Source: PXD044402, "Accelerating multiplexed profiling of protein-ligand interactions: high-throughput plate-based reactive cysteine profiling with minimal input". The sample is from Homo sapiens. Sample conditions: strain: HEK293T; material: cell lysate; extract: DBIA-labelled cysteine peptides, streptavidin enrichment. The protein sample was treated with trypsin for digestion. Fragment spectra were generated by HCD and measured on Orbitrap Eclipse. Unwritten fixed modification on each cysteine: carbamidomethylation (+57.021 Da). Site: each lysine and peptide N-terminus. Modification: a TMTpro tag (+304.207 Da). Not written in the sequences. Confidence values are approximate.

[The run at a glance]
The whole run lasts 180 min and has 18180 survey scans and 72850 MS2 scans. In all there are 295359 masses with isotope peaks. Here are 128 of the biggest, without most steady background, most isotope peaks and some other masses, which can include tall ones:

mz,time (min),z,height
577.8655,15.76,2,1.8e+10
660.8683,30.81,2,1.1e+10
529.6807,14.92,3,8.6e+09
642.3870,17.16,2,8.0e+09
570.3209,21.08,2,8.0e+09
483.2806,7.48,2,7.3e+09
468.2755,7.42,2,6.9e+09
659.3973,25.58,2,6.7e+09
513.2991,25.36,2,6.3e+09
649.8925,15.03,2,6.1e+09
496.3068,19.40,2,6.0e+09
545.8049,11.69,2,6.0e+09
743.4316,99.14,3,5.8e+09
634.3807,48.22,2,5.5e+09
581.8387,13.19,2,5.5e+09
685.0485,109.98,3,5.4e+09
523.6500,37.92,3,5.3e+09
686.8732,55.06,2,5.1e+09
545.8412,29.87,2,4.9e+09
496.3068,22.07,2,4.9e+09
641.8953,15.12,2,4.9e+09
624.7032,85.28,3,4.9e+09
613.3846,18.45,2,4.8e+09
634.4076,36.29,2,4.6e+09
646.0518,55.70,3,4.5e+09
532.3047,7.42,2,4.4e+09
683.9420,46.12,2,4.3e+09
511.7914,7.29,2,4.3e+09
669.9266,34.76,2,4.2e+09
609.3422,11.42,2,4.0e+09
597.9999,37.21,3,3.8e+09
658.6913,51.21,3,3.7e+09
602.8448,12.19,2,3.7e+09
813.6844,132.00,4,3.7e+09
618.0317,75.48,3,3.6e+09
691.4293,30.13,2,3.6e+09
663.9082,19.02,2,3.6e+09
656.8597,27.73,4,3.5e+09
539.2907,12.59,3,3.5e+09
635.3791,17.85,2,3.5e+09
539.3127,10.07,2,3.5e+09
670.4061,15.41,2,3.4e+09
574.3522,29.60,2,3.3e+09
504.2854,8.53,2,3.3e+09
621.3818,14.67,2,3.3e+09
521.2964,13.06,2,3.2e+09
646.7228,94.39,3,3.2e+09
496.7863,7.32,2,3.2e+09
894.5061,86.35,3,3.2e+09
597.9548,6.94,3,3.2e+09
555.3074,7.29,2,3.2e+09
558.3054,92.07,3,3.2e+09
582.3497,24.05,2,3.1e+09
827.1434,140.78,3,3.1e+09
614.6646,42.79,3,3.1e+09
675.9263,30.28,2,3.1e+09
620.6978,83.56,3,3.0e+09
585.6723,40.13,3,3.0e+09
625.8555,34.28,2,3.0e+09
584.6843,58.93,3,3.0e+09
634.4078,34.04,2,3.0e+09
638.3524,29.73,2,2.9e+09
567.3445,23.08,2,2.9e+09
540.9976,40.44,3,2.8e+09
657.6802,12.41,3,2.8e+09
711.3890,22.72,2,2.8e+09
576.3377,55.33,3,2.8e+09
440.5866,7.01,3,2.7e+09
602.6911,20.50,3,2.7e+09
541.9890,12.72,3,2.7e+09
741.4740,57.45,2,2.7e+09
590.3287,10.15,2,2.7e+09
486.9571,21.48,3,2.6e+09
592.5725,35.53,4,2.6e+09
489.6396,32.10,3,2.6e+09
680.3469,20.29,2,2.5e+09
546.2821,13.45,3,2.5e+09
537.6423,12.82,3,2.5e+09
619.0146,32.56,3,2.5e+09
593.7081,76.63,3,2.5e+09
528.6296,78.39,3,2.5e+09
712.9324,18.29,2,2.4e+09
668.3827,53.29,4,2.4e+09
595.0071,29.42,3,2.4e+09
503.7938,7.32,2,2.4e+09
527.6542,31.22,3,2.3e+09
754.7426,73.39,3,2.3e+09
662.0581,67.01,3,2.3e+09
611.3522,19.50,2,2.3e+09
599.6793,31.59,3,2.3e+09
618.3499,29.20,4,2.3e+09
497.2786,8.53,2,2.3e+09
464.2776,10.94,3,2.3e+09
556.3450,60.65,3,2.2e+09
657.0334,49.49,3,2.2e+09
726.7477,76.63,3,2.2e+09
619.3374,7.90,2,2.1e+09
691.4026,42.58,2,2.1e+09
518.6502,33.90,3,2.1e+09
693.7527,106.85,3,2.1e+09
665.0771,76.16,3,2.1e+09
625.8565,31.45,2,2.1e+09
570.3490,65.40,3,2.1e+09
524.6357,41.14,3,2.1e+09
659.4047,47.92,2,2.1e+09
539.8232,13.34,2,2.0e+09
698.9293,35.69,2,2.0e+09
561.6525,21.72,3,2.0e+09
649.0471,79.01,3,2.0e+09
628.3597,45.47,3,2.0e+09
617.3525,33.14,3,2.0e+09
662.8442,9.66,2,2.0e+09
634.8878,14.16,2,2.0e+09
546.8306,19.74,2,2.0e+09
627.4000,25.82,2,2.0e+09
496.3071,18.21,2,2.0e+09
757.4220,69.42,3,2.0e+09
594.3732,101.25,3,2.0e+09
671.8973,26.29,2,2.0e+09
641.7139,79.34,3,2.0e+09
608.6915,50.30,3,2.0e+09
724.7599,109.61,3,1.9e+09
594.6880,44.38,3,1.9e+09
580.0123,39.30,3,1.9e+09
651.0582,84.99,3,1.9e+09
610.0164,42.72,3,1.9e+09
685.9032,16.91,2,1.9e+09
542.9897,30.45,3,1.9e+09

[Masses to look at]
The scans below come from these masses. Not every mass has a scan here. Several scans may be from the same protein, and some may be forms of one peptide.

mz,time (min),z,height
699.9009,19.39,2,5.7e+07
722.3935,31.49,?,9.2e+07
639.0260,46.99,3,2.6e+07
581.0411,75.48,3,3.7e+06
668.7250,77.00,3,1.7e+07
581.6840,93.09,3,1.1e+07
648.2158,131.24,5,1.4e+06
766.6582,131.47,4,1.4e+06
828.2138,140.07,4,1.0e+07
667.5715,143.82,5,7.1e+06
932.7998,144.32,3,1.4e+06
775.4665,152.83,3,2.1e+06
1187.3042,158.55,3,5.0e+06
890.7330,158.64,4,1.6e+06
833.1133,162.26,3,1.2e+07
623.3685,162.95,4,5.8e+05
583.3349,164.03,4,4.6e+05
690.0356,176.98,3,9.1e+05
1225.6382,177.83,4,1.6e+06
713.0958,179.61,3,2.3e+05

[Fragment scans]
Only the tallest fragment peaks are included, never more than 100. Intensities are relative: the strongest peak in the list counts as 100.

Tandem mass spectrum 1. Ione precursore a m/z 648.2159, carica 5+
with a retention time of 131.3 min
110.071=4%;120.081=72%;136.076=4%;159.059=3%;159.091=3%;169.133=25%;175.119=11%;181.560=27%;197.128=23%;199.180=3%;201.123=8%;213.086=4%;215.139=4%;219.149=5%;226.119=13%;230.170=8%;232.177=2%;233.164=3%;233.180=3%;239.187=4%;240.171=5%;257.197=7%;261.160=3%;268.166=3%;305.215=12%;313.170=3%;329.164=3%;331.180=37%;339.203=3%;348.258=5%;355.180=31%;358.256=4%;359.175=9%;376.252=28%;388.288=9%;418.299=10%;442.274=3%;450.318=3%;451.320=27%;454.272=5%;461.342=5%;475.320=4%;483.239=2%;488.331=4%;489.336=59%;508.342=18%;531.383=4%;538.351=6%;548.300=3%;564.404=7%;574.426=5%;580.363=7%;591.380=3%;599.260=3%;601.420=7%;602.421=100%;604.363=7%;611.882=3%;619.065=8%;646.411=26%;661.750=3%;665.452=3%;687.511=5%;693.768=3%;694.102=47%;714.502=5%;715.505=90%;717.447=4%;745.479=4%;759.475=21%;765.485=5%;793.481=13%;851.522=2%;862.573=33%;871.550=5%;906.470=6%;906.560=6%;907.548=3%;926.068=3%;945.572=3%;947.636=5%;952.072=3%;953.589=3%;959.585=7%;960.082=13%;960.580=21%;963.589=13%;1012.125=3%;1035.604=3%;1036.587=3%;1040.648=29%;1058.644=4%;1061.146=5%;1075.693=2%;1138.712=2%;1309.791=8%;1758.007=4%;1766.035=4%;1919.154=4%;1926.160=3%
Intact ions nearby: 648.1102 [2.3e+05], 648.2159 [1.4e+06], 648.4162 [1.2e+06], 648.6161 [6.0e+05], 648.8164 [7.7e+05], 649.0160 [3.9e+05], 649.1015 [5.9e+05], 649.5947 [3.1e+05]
Best match: AIIIFVPVPQLKSFQKIQVR (99%)
Protein: Small ribosomal subunit protein eS7 (RPS7, P62081)
Peak identities: F immonium = 120.081, internal VP-CO = 169.133, y1+ = 175.119, internal VP = 197.128, internal PQ = 226.119, internal IF-CO = 233.164, internal IF = 261.160, tag ion = 305.215, internal PQL = 339.203, a1+ = 348.258, b1+ = 376.252, a2+ = 461.342, b2+ = 489.336, y6++ = 538.351, a3+ = 574.426, b3+ = 602.421, y7++ = 611.882, y10+++ = 619.065, y11+++ = 661.750, a4+ = 687.511, y12+++ = 694.102, b4+ = 715.505, y14+++ = 759.475, b5+ = 862.573, y9++ = 871.550, y5+ = 947.636, y12++ = 1040.648, y6+ = 1075.693, y14++ = 1138.712, y8+ = 1309.791

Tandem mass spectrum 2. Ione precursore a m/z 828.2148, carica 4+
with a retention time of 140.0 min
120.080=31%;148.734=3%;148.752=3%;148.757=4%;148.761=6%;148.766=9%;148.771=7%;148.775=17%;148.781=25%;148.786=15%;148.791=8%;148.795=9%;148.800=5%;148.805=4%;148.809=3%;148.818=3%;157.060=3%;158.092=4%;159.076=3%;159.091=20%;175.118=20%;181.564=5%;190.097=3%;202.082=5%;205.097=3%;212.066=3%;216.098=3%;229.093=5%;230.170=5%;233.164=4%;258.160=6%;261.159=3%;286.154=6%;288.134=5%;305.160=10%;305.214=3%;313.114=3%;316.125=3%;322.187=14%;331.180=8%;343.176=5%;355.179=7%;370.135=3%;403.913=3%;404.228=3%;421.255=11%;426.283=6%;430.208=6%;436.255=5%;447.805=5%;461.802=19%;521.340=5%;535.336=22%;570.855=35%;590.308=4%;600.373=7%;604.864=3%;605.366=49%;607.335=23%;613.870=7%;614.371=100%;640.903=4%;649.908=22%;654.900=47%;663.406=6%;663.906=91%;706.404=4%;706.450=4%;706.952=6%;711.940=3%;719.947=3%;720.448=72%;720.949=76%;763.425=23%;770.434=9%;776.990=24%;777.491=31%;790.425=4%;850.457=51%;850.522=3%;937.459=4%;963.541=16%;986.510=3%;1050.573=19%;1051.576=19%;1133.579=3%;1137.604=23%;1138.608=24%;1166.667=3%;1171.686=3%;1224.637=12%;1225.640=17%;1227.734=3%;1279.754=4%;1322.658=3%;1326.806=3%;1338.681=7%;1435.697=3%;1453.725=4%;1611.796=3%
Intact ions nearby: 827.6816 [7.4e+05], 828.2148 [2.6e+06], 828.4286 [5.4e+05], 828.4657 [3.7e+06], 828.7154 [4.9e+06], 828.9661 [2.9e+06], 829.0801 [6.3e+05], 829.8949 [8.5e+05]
Best match: KNAFASVILFGTNNSSSISGVWVFR (99%)
Protein: Elongation factor 1-gamma (EEF1G, P26641)
Peak identities: F immonium = 120.080, y1-NH3+ = 158.092, internal AS = 159.076, W immonium = 159.091, y1+ = 175.118, internal NS = 202.082, internal FG = 205.097, internal TN = 216.098, internal NN = 229.093, internal LF-CO = 233.164, internal VW-CO = 258.160, internal LF = 261.159, internal VW = 286.154, y2-NH3+ = 305.160, tag ion = 305.214, internal NNS = 316.125, y2+ = 322.187, internal GVW = 343.176, y3-NH3+ = 404.228, y3+ = 421.255, b2++ = 426.283, internal SGVW = 430.208, b3++ = 461.802, b4++ = 535.336, b5++ = 570.855, y4-NH3+ = 590.308, b6-H2O++ = 605.366, y4+ = 607.335, b6++ = 614.371, b7-H2O++ = 654.900, b7++ = 663.906, y5+ = 706.404, b8-NH3++ = 711.940, b8++ = 720.448, b8++ iso1 = 720.949, y6+ = 763.425, b9++ = 776.990, b9++ iso1 = 777.491, y7+ = 850.457, b10++ = 850.522, y8+ = 963.541, y9+ = 1050.573, y9+ iso1 = 1051.576, y10+ = 1137.604, y10+ iso1 = 1138.608, y11+ = 1224.637, y11+ iso1 = 1225.640, b6+ = 1227.734, b7+ = 1326.806, y12+ = 1338.681, y13-NH3+ = 1435.697

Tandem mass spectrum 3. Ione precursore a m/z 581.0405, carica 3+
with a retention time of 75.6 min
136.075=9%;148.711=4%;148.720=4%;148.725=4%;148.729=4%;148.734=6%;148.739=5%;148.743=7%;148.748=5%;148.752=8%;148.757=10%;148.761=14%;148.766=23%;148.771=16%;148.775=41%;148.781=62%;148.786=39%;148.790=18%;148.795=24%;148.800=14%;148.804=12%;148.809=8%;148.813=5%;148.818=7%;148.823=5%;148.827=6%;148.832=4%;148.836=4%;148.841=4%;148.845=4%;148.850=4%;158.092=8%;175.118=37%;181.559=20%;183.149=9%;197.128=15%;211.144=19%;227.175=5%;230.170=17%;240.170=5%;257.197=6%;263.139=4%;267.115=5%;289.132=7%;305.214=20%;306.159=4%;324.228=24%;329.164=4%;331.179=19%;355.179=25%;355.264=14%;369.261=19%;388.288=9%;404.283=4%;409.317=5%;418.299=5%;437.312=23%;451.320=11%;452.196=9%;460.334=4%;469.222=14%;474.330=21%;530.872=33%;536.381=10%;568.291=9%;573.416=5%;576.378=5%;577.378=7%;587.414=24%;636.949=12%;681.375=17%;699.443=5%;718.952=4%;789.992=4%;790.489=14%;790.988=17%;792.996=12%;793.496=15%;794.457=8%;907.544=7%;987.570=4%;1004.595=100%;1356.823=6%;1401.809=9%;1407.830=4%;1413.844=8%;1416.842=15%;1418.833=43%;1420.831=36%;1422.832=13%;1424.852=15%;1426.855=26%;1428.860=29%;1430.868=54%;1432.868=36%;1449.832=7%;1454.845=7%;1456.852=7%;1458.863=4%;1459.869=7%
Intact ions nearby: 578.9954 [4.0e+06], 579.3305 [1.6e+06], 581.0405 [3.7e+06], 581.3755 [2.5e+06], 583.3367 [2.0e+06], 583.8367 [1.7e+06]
Best match: KPLILVYMR (99%)
Protein: Deubiquitinase OTUD6B (OTUD6B, Q8N6M0)
Peak identities: Y immonium = 136.075, y1-NH3+ = 158.092, y1+ = 175.118, y2-NH3+ = 289.132, tag ion = 305.214, y2+ = 306.159, internal PLI = 324.228, b1++ = 369.261, internal PLIL = 437.312, y3-NH3+ = 452.196, y3+ = 469.222, b3++ = 474.330, b4++ = 530.872, internal PLILV = 536.381, y4+ = 568.291, b5++ = 587.414, b6++ = 636.949, y5+ = 681.375, internal PLILVY = 699.443, y6+ = 794.457, y7+ = 907.544, y8-NH3+ = 987.570, y8+ = 1004.595

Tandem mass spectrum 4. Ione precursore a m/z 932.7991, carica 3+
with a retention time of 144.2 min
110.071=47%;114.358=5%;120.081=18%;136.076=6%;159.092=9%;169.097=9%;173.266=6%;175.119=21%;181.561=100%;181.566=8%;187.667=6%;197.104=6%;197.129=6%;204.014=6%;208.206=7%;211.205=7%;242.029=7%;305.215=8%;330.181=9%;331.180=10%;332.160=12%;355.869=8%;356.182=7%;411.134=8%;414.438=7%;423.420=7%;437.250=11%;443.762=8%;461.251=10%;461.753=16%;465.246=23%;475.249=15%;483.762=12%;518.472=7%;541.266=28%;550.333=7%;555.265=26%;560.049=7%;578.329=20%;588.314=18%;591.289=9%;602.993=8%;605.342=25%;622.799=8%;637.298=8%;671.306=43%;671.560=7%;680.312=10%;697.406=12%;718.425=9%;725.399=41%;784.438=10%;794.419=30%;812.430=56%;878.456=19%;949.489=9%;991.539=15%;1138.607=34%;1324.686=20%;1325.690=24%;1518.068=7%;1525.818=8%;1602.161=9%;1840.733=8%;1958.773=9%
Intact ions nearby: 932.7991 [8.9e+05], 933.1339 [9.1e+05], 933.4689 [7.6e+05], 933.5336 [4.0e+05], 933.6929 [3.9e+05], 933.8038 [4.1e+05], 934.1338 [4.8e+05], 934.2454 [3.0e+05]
Best match: CLFSHCYSLWFICLPAYVR (99%)
Protein: DENN domain-containing protein 4C (DENND4C, Q5VZ89)
Peak identities: H immonium = 110.071, F immonium = 120.081, Y immonium = 136.076, W immonium = 159.092, internal PA = 169.097, y1+ = 175.119, tag ion = 305.215, internal PAY = 332.160, internal CYS = 411.134, y3+ = 437.250, b1+ = 465.246, b5++ = 475.249, a2+ = 550.333, b6++ = 555.265, b2+ = 578.329, y5-NH3+ = 588.314, y5+ = 605.342, b8-H2O++ = 671.306, b8++ = 680.312, a3+ = 697.406, y6+ = 718.425, b3+ = 725.399, a4+ = 784.438, b4-H2O+ = 794.419, b4+ = 812.430, y7+ = 878.456, b5+ = 949.489, y8+ = 991.539, y9+ = 1138.607, y10+ = 1324.686, y10+ iso1 = 1325.690

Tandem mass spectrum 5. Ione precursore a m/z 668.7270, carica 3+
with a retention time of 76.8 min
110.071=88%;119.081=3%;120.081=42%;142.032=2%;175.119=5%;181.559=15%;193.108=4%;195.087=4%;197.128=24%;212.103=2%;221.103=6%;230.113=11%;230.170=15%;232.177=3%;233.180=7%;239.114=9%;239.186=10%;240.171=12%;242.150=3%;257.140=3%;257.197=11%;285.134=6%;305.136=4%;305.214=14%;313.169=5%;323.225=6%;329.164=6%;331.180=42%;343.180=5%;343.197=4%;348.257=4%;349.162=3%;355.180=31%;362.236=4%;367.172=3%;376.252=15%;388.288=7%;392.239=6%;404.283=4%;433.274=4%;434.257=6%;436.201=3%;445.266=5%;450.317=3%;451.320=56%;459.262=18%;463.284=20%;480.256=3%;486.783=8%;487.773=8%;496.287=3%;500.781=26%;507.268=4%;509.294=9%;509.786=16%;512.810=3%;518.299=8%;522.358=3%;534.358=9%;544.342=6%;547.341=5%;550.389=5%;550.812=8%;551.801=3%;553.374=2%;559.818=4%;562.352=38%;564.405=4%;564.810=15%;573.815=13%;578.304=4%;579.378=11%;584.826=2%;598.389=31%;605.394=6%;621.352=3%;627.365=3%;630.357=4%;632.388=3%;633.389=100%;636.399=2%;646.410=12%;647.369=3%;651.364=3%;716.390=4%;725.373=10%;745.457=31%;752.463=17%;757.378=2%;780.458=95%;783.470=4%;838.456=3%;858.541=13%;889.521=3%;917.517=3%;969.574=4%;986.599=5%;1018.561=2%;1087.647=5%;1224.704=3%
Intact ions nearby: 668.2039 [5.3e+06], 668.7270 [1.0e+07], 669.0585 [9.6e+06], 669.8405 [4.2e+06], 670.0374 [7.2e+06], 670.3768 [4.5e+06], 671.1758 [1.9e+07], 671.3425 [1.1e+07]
Best match: ASVAFHTQLFFK (99%)
Protein: Exosome complex exonuclease RRP44 (DIS3, Q9Y2L1)
Peak identities: H immonium = 110.071, F immonium = 120.081, internal TQ-H2O = 212.103, internal HT-H2O = 221.103, internal TQ = 230.113, internal HT = 239.114, internal QL = 242.150, internal FH-CO = 257.140, internal FH = 285.134, tag ion = 305.214, internal TQL = 343.197, a1+ = 348.257, internal HTQ-H2O = 349.162, internal HTQ = 367.172, b1+ = 376.252, y1+ = 451.320, b6++ = 459.262, b2+ = 463.284, internal HTQL = 480.256, b7-H2O++ = 500.781, b7++ = 509.786, a3+ = 534.358, b3-H2O+ = 544.342, b3+ = 562.352, b8-H2O++ = 564.810, b8++ = 573.815, y2+ = 598.389, a4+ = 605.394, b9-H2O++ = 621.352, b9++ = 630.357, b4+ = 633.389, y3+ = 745.457, a5+ = 752.463, b5+ = 780.458, y4+ = 858.541, a6+ = 889.521, b6+ = 917.517, y5-NH3+ = 969.574, y5+ = 986.599, b7+ = 1018.561, y6+ = 1087.647, y7+ = 1224.704

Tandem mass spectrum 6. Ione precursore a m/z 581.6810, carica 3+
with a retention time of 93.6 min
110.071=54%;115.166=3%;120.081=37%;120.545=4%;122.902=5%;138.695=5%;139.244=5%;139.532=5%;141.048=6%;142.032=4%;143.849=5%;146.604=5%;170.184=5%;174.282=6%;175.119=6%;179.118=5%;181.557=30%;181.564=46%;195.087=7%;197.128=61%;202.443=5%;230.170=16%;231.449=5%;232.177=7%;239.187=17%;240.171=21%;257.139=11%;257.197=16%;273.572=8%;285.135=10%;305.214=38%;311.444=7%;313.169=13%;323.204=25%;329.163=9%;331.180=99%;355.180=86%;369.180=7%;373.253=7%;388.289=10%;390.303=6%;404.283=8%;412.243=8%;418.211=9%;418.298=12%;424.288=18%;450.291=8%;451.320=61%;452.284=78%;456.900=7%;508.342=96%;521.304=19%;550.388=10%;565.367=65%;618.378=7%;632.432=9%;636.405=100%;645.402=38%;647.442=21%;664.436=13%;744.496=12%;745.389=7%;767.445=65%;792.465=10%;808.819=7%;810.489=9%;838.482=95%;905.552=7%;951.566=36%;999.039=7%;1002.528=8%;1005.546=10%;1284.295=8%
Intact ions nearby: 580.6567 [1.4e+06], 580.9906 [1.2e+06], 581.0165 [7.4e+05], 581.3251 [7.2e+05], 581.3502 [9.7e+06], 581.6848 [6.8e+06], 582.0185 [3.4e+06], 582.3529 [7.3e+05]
Best match: FIAMALFHGK (99%)
Protein: E3 ubiquitin-protein ligase Itchy homolog (ITCH, Q96J02) (or a close relative)
Peak identities: H immonium = 110.071, F immonium = 120.081, internal HG = 195.087, internal FH-CO = 257.139, internal FH = 285.135, tag ion = 305.214, y3++ = 323.204, a1+ = 424.288, y1+ = 451.320, b1+ = 452.284, y2+ = 508.342, b2+ = 565.367, b3+ = 636.405, y3+ = 645.402, b4+ = 767.445, y4+ = 792.465, a5+ = 810.489, b5+ = 838.482, y5+ = 905.552, b6+ = 951.566

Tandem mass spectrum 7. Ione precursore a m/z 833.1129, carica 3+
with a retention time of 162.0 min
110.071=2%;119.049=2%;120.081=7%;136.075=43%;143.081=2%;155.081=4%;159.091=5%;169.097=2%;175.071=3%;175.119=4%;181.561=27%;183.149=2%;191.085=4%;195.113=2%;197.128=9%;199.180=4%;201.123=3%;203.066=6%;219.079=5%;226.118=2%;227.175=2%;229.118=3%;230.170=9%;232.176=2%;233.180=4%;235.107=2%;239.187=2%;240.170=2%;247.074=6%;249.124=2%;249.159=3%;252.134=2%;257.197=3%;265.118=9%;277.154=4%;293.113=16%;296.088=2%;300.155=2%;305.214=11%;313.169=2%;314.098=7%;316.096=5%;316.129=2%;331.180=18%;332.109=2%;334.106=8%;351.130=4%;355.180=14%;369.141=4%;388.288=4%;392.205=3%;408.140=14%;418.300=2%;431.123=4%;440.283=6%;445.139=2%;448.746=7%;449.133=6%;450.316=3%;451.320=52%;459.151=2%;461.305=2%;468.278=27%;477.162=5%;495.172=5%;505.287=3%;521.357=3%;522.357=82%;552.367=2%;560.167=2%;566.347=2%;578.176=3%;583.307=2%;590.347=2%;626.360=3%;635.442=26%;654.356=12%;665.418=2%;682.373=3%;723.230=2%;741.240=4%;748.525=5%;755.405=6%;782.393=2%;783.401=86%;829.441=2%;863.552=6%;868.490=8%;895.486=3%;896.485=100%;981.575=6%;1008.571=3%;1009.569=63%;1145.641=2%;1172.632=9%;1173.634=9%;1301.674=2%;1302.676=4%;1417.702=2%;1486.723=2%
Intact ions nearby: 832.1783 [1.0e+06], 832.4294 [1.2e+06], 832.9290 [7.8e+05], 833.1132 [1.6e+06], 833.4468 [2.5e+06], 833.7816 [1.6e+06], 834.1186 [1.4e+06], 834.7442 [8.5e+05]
Best match: YWELIYEDSMDLIAK (99%)
Protein: Citrate synthase, mitochondrial (CS, O75390)
Peak identities: Y immonium = 136.075, W immonium = 159.091, internal DS-CO = 175.071, internal SM-CO = 191.085, internal LI-CO = 199.180, internal DL-CO = 201.123, internal DS = 203.066, internal SM = 219.079, internal LI = 227.175, internal DL = 229.118, internal MD = 247.074, internal IY-CO = 249.159, internal YE-CO = 265.118, internal IY = 277.154, internal YE = 293.113, tag ion = 305.214, internal EDS-H2O = 314.098, internal DSM-H2O = 316.096, internal WE = 316.129, internal EDS = 332.109, internal DSM = 334.106, internal YED = 408.140, a1+ = 440.283, internal DSMD = 449.133, y1+ = 451.320, b1+ = 468.278, internal YEDS = 495.172, y2+ = 522.357, a2+ = 626.360, y3+ = 635.442, b2+ = 654.356, y4+ = 748.525, a3+ = 755.405, b3+ = 783.401, y5+ = 863.552, a4+ = 868.490, b4+ = 896.485, a5+ = 981.575, b5+ = 1009.569, b6+ = 1172.632, b6+ iso1 = 1173.634, b7+ = 1301.674

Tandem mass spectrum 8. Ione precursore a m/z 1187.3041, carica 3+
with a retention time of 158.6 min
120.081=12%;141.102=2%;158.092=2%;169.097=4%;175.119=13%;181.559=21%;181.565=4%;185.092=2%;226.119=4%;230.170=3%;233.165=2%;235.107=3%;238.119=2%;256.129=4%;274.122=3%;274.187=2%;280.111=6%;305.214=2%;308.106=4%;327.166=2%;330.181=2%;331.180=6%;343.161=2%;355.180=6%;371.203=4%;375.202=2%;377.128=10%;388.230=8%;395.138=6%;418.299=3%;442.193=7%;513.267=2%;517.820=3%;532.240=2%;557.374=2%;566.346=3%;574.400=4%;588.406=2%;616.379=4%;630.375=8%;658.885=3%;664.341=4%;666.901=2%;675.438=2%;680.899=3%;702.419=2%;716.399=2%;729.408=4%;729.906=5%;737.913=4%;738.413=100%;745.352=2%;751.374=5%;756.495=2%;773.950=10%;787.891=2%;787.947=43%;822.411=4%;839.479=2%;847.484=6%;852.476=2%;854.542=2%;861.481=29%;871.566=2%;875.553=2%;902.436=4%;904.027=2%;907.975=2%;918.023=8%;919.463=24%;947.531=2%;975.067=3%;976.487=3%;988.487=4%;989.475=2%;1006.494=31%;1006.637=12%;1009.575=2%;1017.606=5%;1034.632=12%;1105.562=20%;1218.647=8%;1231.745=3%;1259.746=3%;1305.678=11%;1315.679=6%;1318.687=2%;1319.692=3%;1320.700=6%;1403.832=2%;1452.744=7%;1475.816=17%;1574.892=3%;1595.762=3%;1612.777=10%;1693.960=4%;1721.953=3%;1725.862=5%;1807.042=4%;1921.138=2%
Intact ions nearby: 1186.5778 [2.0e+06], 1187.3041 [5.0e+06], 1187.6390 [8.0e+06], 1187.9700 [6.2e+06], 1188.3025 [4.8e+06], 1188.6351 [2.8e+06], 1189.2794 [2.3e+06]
Best match: LRPLSYPQTDVFLICFSLVSPASFENVR (99%)
Protein: Ras-related C3 botulinum toxin substrate 1 (RAC1, P63000) (or a close relative)
Peak identities: F immonium = 120.081, internal PA-CO = 141.102, y1-NH3+ = 158.092, internal PA = 169.097, y1+ = 175.119, internal SP = 185.092, internal PQ = 226.119, internal FS = 235.107, internal SPA-H2O = 238.119, internal SPA = 256.129, internal IC = 274.122, y2+ = 274.187, internal CF-CO = 280.111, tag ion = 305.214, internal CF = 308.106, internal PQT = 327.166, internal ENV = 343.161, y3-NH3+ = 371.203, internal CFS-H2O = 377.128, y3+ = 388.230, internal CFS = 395.138, b1+ = 418.299, internal PQTD = 442.193, b6++ = 517.820, internal PASFE = 532.240, b2-NH3+ = 557.374, b7++ = 566.346, b2+ = 574.400, b8++ = 630.375, y5+ = 664.341, b9++ = 680.899, b10-H2O++ = 729.408, b10-NH3++ = 729.906, b10++ = 738.413, y6+ = 751.374, b11++ = 787.947, y7+ = 822.411, b12-H2O++ = 852.476, b5-NH3+ = 854.542, b12++ = 861.481, b5+ = 871.566, y8-NH3+ = 902.436, b13++ = 918.023, y8+ = 919.463, y9-H2O+ = 988.487, y9-NH3+ = 989.475, y9+ = 1006.494, a6+ = 1006.637, b6-NH3+ = 1017.606, b6+ = 1034.632, y10+ = 1105.562, y11+ = 1218.647, a8+ = 1231.745, b8+ = 1259.746, y12+ = 1305.678, y13+ = 1452.744, b10+ = 1475.816, b11+ = 1574.892, y14-NH3+ = 1595.762, y14+ = 1612.777, a12+ = 1693.960, b12+ = 1721.953, y15+ = 1725.862

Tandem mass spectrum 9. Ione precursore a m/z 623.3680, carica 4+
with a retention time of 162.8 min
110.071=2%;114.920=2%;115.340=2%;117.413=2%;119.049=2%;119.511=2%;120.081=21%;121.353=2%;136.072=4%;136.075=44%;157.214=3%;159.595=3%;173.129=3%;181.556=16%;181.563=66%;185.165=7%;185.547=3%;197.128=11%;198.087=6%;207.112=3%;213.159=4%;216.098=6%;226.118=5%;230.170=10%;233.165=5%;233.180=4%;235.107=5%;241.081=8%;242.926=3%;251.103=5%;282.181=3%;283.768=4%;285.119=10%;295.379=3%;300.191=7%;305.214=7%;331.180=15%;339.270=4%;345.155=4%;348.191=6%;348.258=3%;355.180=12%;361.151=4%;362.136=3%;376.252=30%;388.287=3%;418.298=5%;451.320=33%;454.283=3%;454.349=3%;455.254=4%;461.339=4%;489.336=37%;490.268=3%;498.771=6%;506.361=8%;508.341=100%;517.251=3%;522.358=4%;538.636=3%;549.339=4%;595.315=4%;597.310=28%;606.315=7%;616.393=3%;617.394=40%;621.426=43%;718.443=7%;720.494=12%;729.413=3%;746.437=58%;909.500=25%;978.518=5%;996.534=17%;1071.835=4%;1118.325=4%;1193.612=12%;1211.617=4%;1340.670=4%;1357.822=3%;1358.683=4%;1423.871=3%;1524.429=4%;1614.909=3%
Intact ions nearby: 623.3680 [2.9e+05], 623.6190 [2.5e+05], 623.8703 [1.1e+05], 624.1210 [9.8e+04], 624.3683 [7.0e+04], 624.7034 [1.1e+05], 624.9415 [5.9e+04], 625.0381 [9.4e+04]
Best match: ALQEYSQSFIVSLVLGK (99%)
Protein: Diacylglycerol lipase-beta (DAGLB, Q8NCG7)
Peak identities: F immonium = 120.081, Y immonium = 136.075, internal IV-CO = 185.165, internal SQ-H2O = 198.087, internal SF-CO = 207.112, internal IV = 213.159, internal SQ = 216.098, internal SF = 235.107, internal YS = 251.103, internal IVS-H2O = 282.181, internal IVS = 300.191, tag ion = 305.214, internal SFI = 348.191, a1+ = 348.258, b1+ = 376.252, y1+ = 451.320, a2+ = 461.339, b2+ = 489.336, y2+ = 508.341, b3+ = 617.394, y3+ = 621.426, a4+ = 718.443, y4+ = 720.494, b4-NH3+ = 729.413, b4+ = 746.437, b5+ = 909.500, b6-H2O+ = 978.518, b6+ = 996.534, b8-H2O+ = 1193.612, b8+ = 1211.617, b9-H2O+ = 1340.670, b9+ = 1358.683

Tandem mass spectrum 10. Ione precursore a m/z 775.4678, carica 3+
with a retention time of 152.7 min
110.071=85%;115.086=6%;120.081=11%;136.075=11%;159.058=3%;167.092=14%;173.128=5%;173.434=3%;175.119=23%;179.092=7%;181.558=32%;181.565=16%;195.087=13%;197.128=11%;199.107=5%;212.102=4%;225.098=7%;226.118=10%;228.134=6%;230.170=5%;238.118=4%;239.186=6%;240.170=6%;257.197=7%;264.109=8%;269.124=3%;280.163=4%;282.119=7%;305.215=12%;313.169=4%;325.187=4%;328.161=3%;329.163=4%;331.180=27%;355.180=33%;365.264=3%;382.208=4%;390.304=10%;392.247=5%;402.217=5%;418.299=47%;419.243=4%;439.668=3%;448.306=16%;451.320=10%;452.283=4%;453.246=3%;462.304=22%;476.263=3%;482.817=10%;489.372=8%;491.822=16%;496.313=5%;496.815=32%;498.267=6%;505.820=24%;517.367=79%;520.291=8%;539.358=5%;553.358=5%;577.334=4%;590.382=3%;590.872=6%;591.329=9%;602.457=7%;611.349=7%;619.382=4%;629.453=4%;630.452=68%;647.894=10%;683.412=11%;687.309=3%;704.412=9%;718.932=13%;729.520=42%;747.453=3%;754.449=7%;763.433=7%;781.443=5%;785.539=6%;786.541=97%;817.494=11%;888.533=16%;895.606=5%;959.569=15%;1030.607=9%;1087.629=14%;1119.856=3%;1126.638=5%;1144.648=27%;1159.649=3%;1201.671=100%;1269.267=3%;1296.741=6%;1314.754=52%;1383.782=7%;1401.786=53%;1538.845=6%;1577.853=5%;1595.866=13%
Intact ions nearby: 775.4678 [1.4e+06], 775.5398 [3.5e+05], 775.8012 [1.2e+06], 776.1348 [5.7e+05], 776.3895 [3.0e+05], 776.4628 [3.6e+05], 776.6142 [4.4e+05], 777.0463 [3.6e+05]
Best match: LVIVGHSLGGGAAALLATMLR (99%)
Protein: Diacylglycerol lipase-beta (DAGLB, Q8NCG7)
Peak identities: H immonium = 110.071, internal GH-CO = 167.092, y1+ = 175.119, internal GH = 195.087, internal HS = 225.098, internal LGG = 228.134, internal GHS-H2O = 264.109, internal GHS = 282.119, tag ion = 305.215, a1+ = 390.304, y3-NH3+ = 402.217, b1+ = 418.299, y3+ = 419.243, b6++ = 462.304, a2+ = 489.372, b7-H2O++ = 496.815, b7++ = 505.820, b2+ = 517.367, y4+ = 520.291, b8-H2O++ = 553.358, b9++ = 590.872, y5+ = 591.329, a3+ = 602.457, b10++ = 619.382, b3+ = 630.452, b11++ = 647.894, b12++ = 683.412, y6+ = 704.412, b13++ = 718.932, b4+ = 729.520, b14++ = 754.449, b5+ = 786.541, y7+ = 817.494, y8+ = 888.533, y9+ = 959.569, y10+ = 1030.607, y11+ = 1087.629, y12-H2O+ = 1126.638, y12+ = 1144.648, y13+ = 1201.671, y14-H2O+ = 1296.741, y14+ = 1314.754, y15-H2O+ = 1383.782, y15+ = 1401.786, y16+ = 1538.845, y17-H2O+ = 1577.853, y17+ = 1595.866

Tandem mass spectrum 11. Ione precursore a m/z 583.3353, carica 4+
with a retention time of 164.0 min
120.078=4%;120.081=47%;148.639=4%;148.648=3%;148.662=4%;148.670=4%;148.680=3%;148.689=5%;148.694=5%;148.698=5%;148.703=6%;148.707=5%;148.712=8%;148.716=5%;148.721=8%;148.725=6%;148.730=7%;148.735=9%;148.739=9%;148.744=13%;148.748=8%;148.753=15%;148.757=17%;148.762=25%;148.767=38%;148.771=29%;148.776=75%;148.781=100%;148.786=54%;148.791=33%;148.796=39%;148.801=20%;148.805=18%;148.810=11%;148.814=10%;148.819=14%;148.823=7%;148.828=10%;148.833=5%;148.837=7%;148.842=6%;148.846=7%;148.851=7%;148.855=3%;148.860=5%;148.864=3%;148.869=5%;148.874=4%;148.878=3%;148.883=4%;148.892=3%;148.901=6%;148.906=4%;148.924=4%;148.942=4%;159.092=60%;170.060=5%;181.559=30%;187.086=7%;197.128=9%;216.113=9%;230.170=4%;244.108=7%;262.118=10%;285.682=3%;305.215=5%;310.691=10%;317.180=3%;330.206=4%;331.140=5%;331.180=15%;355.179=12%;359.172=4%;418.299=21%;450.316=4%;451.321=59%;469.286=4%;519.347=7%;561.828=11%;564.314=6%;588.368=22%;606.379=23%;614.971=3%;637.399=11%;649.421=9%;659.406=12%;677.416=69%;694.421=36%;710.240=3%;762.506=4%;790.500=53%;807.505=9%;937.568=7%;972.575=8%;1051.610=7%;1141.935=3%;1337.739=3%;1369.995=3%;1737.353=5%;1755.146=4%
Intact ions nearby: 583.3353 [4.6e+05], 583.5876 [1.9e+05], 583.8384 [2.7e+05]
Best match: LTSALFNAASGWLGWK (99%)
Protein: Rab3 GTPase-activating protein non-catalytic subunit (RAB3GAP2, Q9H2M9)
Peak identities: F immonium = 120.081, W immonium = 159.092, tag ion = 305.215, y2-NH3++ = 310.691, internal SGW = 331.140, b1+ = 418.299, y1+ = 451.321, b2+ = 519.347, b3-H2O+ = 588.368, b3+ = 606.379, y2+ = 637.399, a4+ = 649.421, b4-H2O+ = 659.406, b4+ = 677.416, y3+ = 694.421, a5+ = 762.506, b5+ = 790.500, y4+ = 807.505, b6+ = 937.568, b7+ = 1051.610, b11+ = 1337.739

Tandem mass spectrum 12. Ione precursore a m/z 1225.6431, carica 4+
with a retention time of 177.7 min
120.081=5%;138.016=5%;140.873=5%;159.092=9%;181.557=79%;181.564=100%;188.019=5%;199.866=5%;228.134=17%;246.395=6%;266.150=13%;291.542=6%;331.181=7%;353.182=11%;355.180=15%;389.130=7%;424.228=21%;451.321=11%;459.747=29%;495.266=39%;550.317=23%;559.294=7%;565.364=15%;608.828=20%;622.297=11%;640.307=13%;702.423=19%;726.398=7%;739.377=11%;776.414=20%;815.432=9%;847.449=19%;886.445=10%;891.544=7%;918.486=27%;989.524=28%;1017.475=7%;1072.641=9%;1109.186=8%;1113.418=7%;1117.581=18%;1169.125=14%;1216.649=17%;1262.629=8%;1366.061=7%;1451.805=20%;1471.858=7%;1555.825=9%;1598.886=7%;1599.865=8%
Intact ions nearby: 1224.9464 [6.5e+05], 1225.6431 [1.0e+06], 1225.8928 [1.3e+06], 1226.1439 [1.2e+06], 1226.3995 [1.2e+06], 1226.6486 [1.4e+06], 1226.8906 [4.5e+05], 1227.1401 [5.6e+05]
Best match: GSTPEAAAQVVQWVSFADSDIVPPASTWVFPTLGIMHHNK (90%)
Protein: Elongation factor 1-gamma (EEF1G, P26641)
Peak identities: F immonium = 120.081, W immonium = 159.092, internal PPA = 266.150, internal PPAS = 353.182, internal ADSD = 389.130, y1+ = 451.321, b3+ = 550.317, y2+ = 565.364, internal PPASTW = 640.307, y3+ = 702.423, b5+ = 776.414, b6+ = 847.449, b7+ = 918.486, b8+ = 989.524, b9+ = 1117.581, y18++ = 1169.125, b10+ = 1216.649, y10+ = 1451.805, y11+ = 1598.886

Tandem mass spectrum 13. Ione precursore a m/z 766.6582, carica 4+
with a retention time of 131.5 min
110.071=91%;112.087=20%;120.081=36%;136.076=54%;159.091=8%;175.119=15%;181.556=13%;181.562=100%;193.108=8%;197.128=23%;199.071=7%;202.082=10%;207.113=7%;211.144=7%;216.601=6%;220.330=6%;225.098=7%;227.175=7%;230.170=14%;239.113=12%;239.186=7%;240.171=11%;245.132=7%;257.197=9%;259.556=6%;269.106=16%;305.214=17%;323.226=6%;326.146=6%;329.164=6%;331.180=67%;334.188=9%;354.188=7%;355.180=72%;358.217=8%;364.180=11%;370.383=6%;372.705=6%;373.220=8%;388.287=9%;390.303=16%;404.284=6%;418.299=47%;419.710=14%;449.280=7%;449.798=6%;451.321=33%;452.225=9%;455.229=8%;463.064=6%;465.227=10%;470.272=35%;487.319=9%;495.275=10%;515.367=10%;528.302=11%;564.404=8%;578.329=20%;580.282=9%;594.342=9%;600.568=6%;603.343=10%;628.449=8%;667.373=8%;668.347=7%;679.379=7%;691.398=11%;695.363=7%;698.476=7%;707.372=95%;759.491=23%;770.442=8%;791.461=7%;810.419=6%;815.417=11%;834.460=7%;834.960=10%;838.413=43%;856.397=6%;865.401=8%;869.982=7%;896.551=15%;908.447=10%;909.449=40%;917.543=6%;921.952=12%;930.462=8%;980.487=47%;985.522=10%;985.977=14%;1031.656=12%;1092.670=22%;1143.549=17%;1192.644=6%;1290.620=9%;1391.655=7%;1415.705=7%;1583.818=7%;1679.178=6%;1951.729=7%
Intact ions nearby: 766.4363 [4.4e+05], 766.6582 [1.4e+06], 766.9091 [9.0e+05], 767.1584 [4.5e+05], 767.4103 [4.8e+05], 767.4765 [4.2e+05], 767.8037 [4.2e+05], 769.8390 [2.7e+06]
Best match: ICEMAAYFTHSNLQPVHM[+15.9949]ILVLR (98%)
Protein: Coatomer subunit alpha (COPA, P53621)
Peak identities: H immonium = 110.071, R-NH3 immonium = 112.087, F immonium = 120.081, Y immonium = 136.076, y1+ = 175.119, tag ion = 305.214, internal THS = 326.146, internal PVH = 334.188, a1+ = 390.303, b1+ = 418.299, internal HSNL = 452.225, b2+ = 578.329, a3+ = 679.379, b3+ = 707.372, a4+ = 810.419, b4+ = 838.413, b12-H2O++ = 856.397, b12++ = 865.401, b5+ = 909.449, b13++ = 921.952, b6+ = 980.487, b14++ = 985.977, b7+ = 1143.549, b8+ = 1290.620, b9+ = 1391.655

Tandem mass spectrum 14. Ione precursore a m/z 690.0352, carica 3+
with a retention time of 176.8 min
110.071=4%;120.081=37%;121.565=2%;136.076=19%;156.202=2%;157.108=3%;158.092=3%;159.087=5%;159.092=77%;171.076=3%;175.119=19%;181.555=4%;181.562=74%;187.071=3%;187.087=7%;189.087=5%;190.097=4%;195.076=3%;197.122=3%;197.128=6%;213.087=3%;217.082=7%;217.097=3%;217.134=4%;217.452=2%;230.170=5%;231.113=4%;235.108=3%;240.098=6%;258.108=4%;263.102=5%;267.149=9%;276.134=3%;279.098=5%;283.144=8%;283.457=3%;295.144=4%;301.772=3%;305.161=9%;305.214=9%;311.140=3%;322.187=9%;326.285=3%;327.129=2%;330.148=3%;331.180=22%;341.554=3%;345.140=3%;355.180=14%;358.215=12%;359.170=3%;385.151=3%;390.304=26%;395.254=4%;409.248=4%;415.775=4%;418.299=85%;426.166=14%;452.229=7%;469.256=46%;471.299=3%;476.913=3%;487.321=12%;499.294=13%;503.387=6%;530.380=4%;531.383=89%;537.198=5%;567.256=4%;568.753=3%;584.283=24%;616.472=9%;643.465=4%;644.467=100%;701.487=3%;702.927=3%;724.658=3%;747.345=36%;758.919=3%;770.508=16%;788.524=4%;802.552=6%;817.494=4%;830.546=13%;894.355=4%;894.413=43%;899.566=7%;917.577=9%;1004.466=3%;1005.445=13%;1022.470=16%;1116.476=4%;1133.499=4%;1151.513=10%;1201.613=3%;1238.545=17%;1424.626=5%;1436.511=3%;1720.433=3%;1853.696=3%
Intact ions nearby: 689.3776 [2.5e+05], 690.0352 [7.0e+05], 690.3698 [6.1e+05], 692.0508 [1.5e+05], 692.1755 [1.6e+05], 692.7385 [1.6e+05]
Best match: IILWSEQFYDFFR (99%)
Protein: Calcium-binding protein 39 (CAB39, Q9Y376)
Peak identities: F immonium = 120.081, Y immonium = 136.076, y1-H2O+ = 157.108, y1-NH3+ = 158.092, W immonium = 159.092, y1+ = 175.119, internal SE-CO = 189.087, internal SE = 217.082, internal DF-CO = 235.108, internal EQ-H2O = 240.098, internal EQ = 258.108, internal DF = 263.102, internal FF-CO = 267.149, internal QF = 276.134, internal YD = 279.098, internal FY-CO = 283.144, internal FF = 295.144, y2-NH3+ = 305.161, tag ion = 305.214, internal FY = 311.140, y2+ = 322.187, internal SEQ-H2O = 327.129, internal SEQ = 345.140, a1+ = 390.304, b1+ = 418.299, internal FYD = 426.166, y3-NH3+ = 452.229, y3+ = 469.256, a2+ = 503.387, b2+ = 531.383, y4-NH3+ = 567.256, y4+ = 584.283, a3+ = 616.472, b3+ = 644.467, y5+ = 747.345, a4+ = 802.552, b4+ = 830.546, y6+ = 894.413, b5-H2O+ = 899.566, b5+ = 917.577, y7-H2O+ = 1004.466, y7-NH3+ = 1005.445, y7+ = 1022.470, y8-H2O+ = 1133.499, y8+ = 1151.513, y9+ = 1238.545, y10+ = 1424.626

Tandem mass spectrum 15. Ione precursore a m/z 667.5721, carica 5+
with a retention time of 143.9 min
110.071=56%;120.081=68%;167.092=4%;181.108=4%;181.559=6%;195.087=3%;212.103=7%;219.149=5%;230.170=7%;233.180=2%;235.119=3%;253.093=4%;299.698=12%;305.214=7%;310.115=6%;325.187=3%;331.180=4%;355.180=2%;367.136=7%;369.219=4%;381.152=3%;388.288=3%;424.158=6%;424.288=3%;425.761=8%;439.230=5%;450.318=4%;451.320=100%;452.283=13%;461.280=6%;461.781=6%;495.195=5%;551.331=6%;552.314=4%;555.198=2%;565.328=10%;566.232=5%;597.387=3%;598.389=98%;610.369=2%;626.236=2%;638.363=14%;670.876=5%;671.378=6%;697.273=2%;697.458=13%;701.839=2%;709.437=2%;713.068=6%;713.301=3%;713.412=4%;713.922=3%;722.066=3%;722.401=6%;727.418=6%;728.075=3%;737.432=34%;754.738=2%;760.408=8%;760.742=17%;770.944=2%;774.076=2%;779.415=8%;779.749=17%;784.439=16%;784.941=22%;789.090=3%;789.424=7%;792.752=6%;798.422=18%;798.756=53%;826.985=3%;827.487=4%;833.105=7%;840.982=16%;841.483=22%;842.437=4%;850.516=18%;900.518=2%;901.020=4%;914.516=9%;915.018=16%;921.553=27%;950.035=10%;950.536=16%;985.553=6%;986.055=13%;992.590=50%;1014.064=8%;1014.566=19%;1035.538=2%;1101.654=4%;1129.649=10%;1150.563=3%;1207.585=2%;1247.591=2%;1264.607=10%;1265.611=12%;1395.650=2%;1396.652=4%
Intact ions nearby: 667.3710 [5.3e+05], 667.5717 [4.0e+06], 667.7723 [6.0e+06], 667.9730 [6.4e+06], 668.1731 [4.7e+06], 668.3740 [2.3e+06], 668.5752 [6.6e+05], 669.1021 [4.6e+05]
Best match: FWVLAAHPNLNLFAAGHDGGMIVFK (99%)
Protein: Coatomer subunit alpha (COPA, P53621)
Peak identities: H immonium = 110.071, F immonium = 120.081, internal GH-CO = 167.092, internal GH = 195.087, internal PN = 212.103, internal HP = 235.119, internal HD = 253.093, y2++ = 299.698, tag ion = 305.214, internal GHD = 310.115, internal PNL = 325.187, internal GHDG = 367.136, internal AGHD = 381.152, a1+ = 424.288, internal PNLN = 439.230, y1+ = 451.320, b1+ = 452.283, internal PNLNL = 552.314, b7++ = 565.328, y2+ = 598.389, a2+ = 610.369, b2+ = 638.363, b9++ = 670.876, b9++ iso1 = 671.378, y3+ = 697.458, a3+ = 709.437, b17+++ = 722.066, b17+++ iso1 = 722.401, b10++ = 727.418, b3+ = 737.432, b18+++ = 760.408, b18+++ iso1 = 760.742, b19+++ = 779.415, b19+++ iso1 = 779.749, b11++ = 784.439, b11++ iso1 = 784.941, b20+++ = 798.422, b12++ = 840.982, b12++ iso1 = 841.483, b4+ = 850.516, b13++ = 914.516, b13++ iso1 = 915.018, b5+ = 921.553, b14++ = 950.035, b14++ iso1 = 950.536, b15++ = 985.553, b15++ iso1 = 986.055, b6+ = 992.590, b16++ = 1014.064, b16++ iso1 = 1014.566, a7+ = 1101.654, b7+ = 1129.649

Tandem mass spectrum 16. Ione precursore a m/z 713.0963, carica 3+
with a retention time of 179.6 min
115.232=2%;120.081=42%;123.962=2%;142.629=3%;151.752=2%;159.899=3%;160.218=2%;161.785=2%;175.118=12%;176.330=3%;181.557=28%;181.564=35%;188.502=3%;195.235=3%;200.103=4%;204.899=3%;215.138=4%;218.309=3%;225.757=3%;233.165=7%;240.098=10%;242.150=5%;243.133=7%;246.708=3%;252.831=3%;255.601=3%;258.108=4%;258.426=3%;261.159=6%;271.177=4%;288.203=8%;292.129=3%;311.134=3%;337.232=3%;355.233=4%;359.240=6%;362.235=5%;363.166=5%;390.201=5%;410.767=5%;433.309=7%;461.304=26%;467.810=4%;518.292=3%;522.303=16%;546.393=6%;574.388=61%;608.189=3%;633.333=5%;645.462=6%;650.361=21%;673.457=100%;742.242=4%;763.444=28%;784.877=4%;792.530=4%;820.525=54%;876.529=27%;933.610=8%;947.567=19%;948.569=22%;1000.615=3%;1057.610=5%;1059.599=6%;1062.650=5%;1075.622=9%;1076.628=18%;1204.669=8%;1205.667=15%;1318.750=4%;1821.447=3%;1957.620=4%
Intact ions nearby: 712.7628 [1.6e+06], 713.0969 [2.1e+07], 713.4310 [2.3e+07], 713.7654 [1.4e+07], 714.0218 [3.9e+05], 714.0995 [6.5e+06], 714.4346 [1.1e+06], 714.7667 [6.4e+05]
Best match: GVLVFLEQALIQYALR (99%)
Protein: Serine--tRNA ligase, cytoplasmic (SARS1, P49591)
Peak identities: F immonium = 120.081, y1+ = 175.118, internal QA = 200.103, internal LE-CO = 215.138, internal FL-CO = 233.165, internal EQ-H2O = 240.098, internal IQ = 242.150, internal LE = 243.133, internal EQ = 258.108, internal FL = 261.159, y2-NH3+ = 271.177, y2+ = 288.203, internal QY = 292.129, internal LIQ = 355.233, y3+ = 359.240, b1+ = 362.235, internal QYA = 363.166, internal FLE = 390.201, a2+ = 433.309, b2+ = 461.304, y4+ = 522.303, a3+ = 546.393, b3+ = 574.388, y5-NH3+ = 633.333, a4+ = 645.462, y5+ = 650.361, b4+ = 673.457, y6+ = 763.444, a5+ = 792.530, b5+ = 820.525, y7+ = 876.529, b6+ = 933.610, y8+ = 947.567, y8+ iso1 = 948.569, b7+ = 1062.650, y9+ = 1075.622, y10+ = 1204.669

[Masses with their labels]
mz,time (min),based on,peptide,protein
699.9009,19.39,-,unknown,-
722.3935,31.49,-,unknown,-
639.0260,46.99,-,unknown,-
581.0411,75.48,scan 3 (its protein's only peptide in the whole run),KPLILVYMR,OTUD6B (rests on one peptide)
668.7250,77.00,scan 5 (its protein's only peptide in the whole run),ASVAFHTQLFFK,DIS3 (rests on one peptide)
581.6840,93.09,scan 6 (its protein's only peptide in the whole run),FIAMALFHGK,ITCH (or a close relative) (rests on one peptide)
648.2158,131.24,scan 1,AIIIFVPVPQLKSFQKIQVR,RPS7
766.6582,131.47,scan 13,ICEMAAYFTHSNLQPVHM[+15.9949]ILVLR,COPA
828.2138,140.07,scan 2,KNAFASVILFGTNNSSSISGVWVFR,EEF1G
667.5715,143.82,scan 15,FWVLAAHPNLNLFAAGHDGGMIVFK,COPA
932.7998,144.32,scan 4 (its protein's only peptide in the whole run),CLFSHCYSLWFICLPAYVR,DENND4C (rests on one peptide)
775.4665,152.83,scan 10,LVIVGHSLGGGAAALLATMLR,DAGLB
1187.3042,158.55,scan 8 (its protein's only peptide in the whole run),LRPLSYPQTDVFLICFSLVSPASFENVR,RAC1 (or a close relative) (rests on one peptide)
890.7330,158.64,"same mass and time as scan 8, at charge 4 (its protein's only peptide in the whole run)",LRPLSYPQTDVFLICFSLVSPASFENVR,RAC1 (or a close relative) (rests on one peptide)
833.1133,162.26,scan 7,YWELIYEDSMDLIAK,CS
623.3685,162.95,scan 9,ALQEYSQSFIVSLVLGK,DAGLB
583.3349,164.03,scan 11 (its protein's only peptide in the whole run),LTSALFNAASGWLGWK,RAB3GAP2 (rests on one peptide)
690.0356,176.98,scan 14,IILWSEQFYDFFR,CAB39
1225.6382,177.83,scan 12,GSTPEAAAQVVQWVSFADSDIVPPASTWVFPTLGIMHHNK,EEF1G
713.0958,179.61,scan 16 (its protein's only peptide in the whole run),GVLVFLEQALIQYALR,SARS1 (rests on one peptide)

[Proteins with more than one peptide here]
- Scans 2 and 12: 2 peptides of Elongation factor 1-gamma (EEF1G, P26641). These scans cover residues 86-125 and 354-378 of its 437 residues.
- Scans 9 and 10: 2 peptides of Diacylglycerol lipase-beta (DAGLB, Q8NCG7). These scans cover residues 437-457 and 478-494 of its 672 residues.
- Scans 13 and 15: 2 peptides of Coatomer subunit alpha (COPA, P53621). These scans cover residues 294-318 and 1084-1106 of its 1224 residues.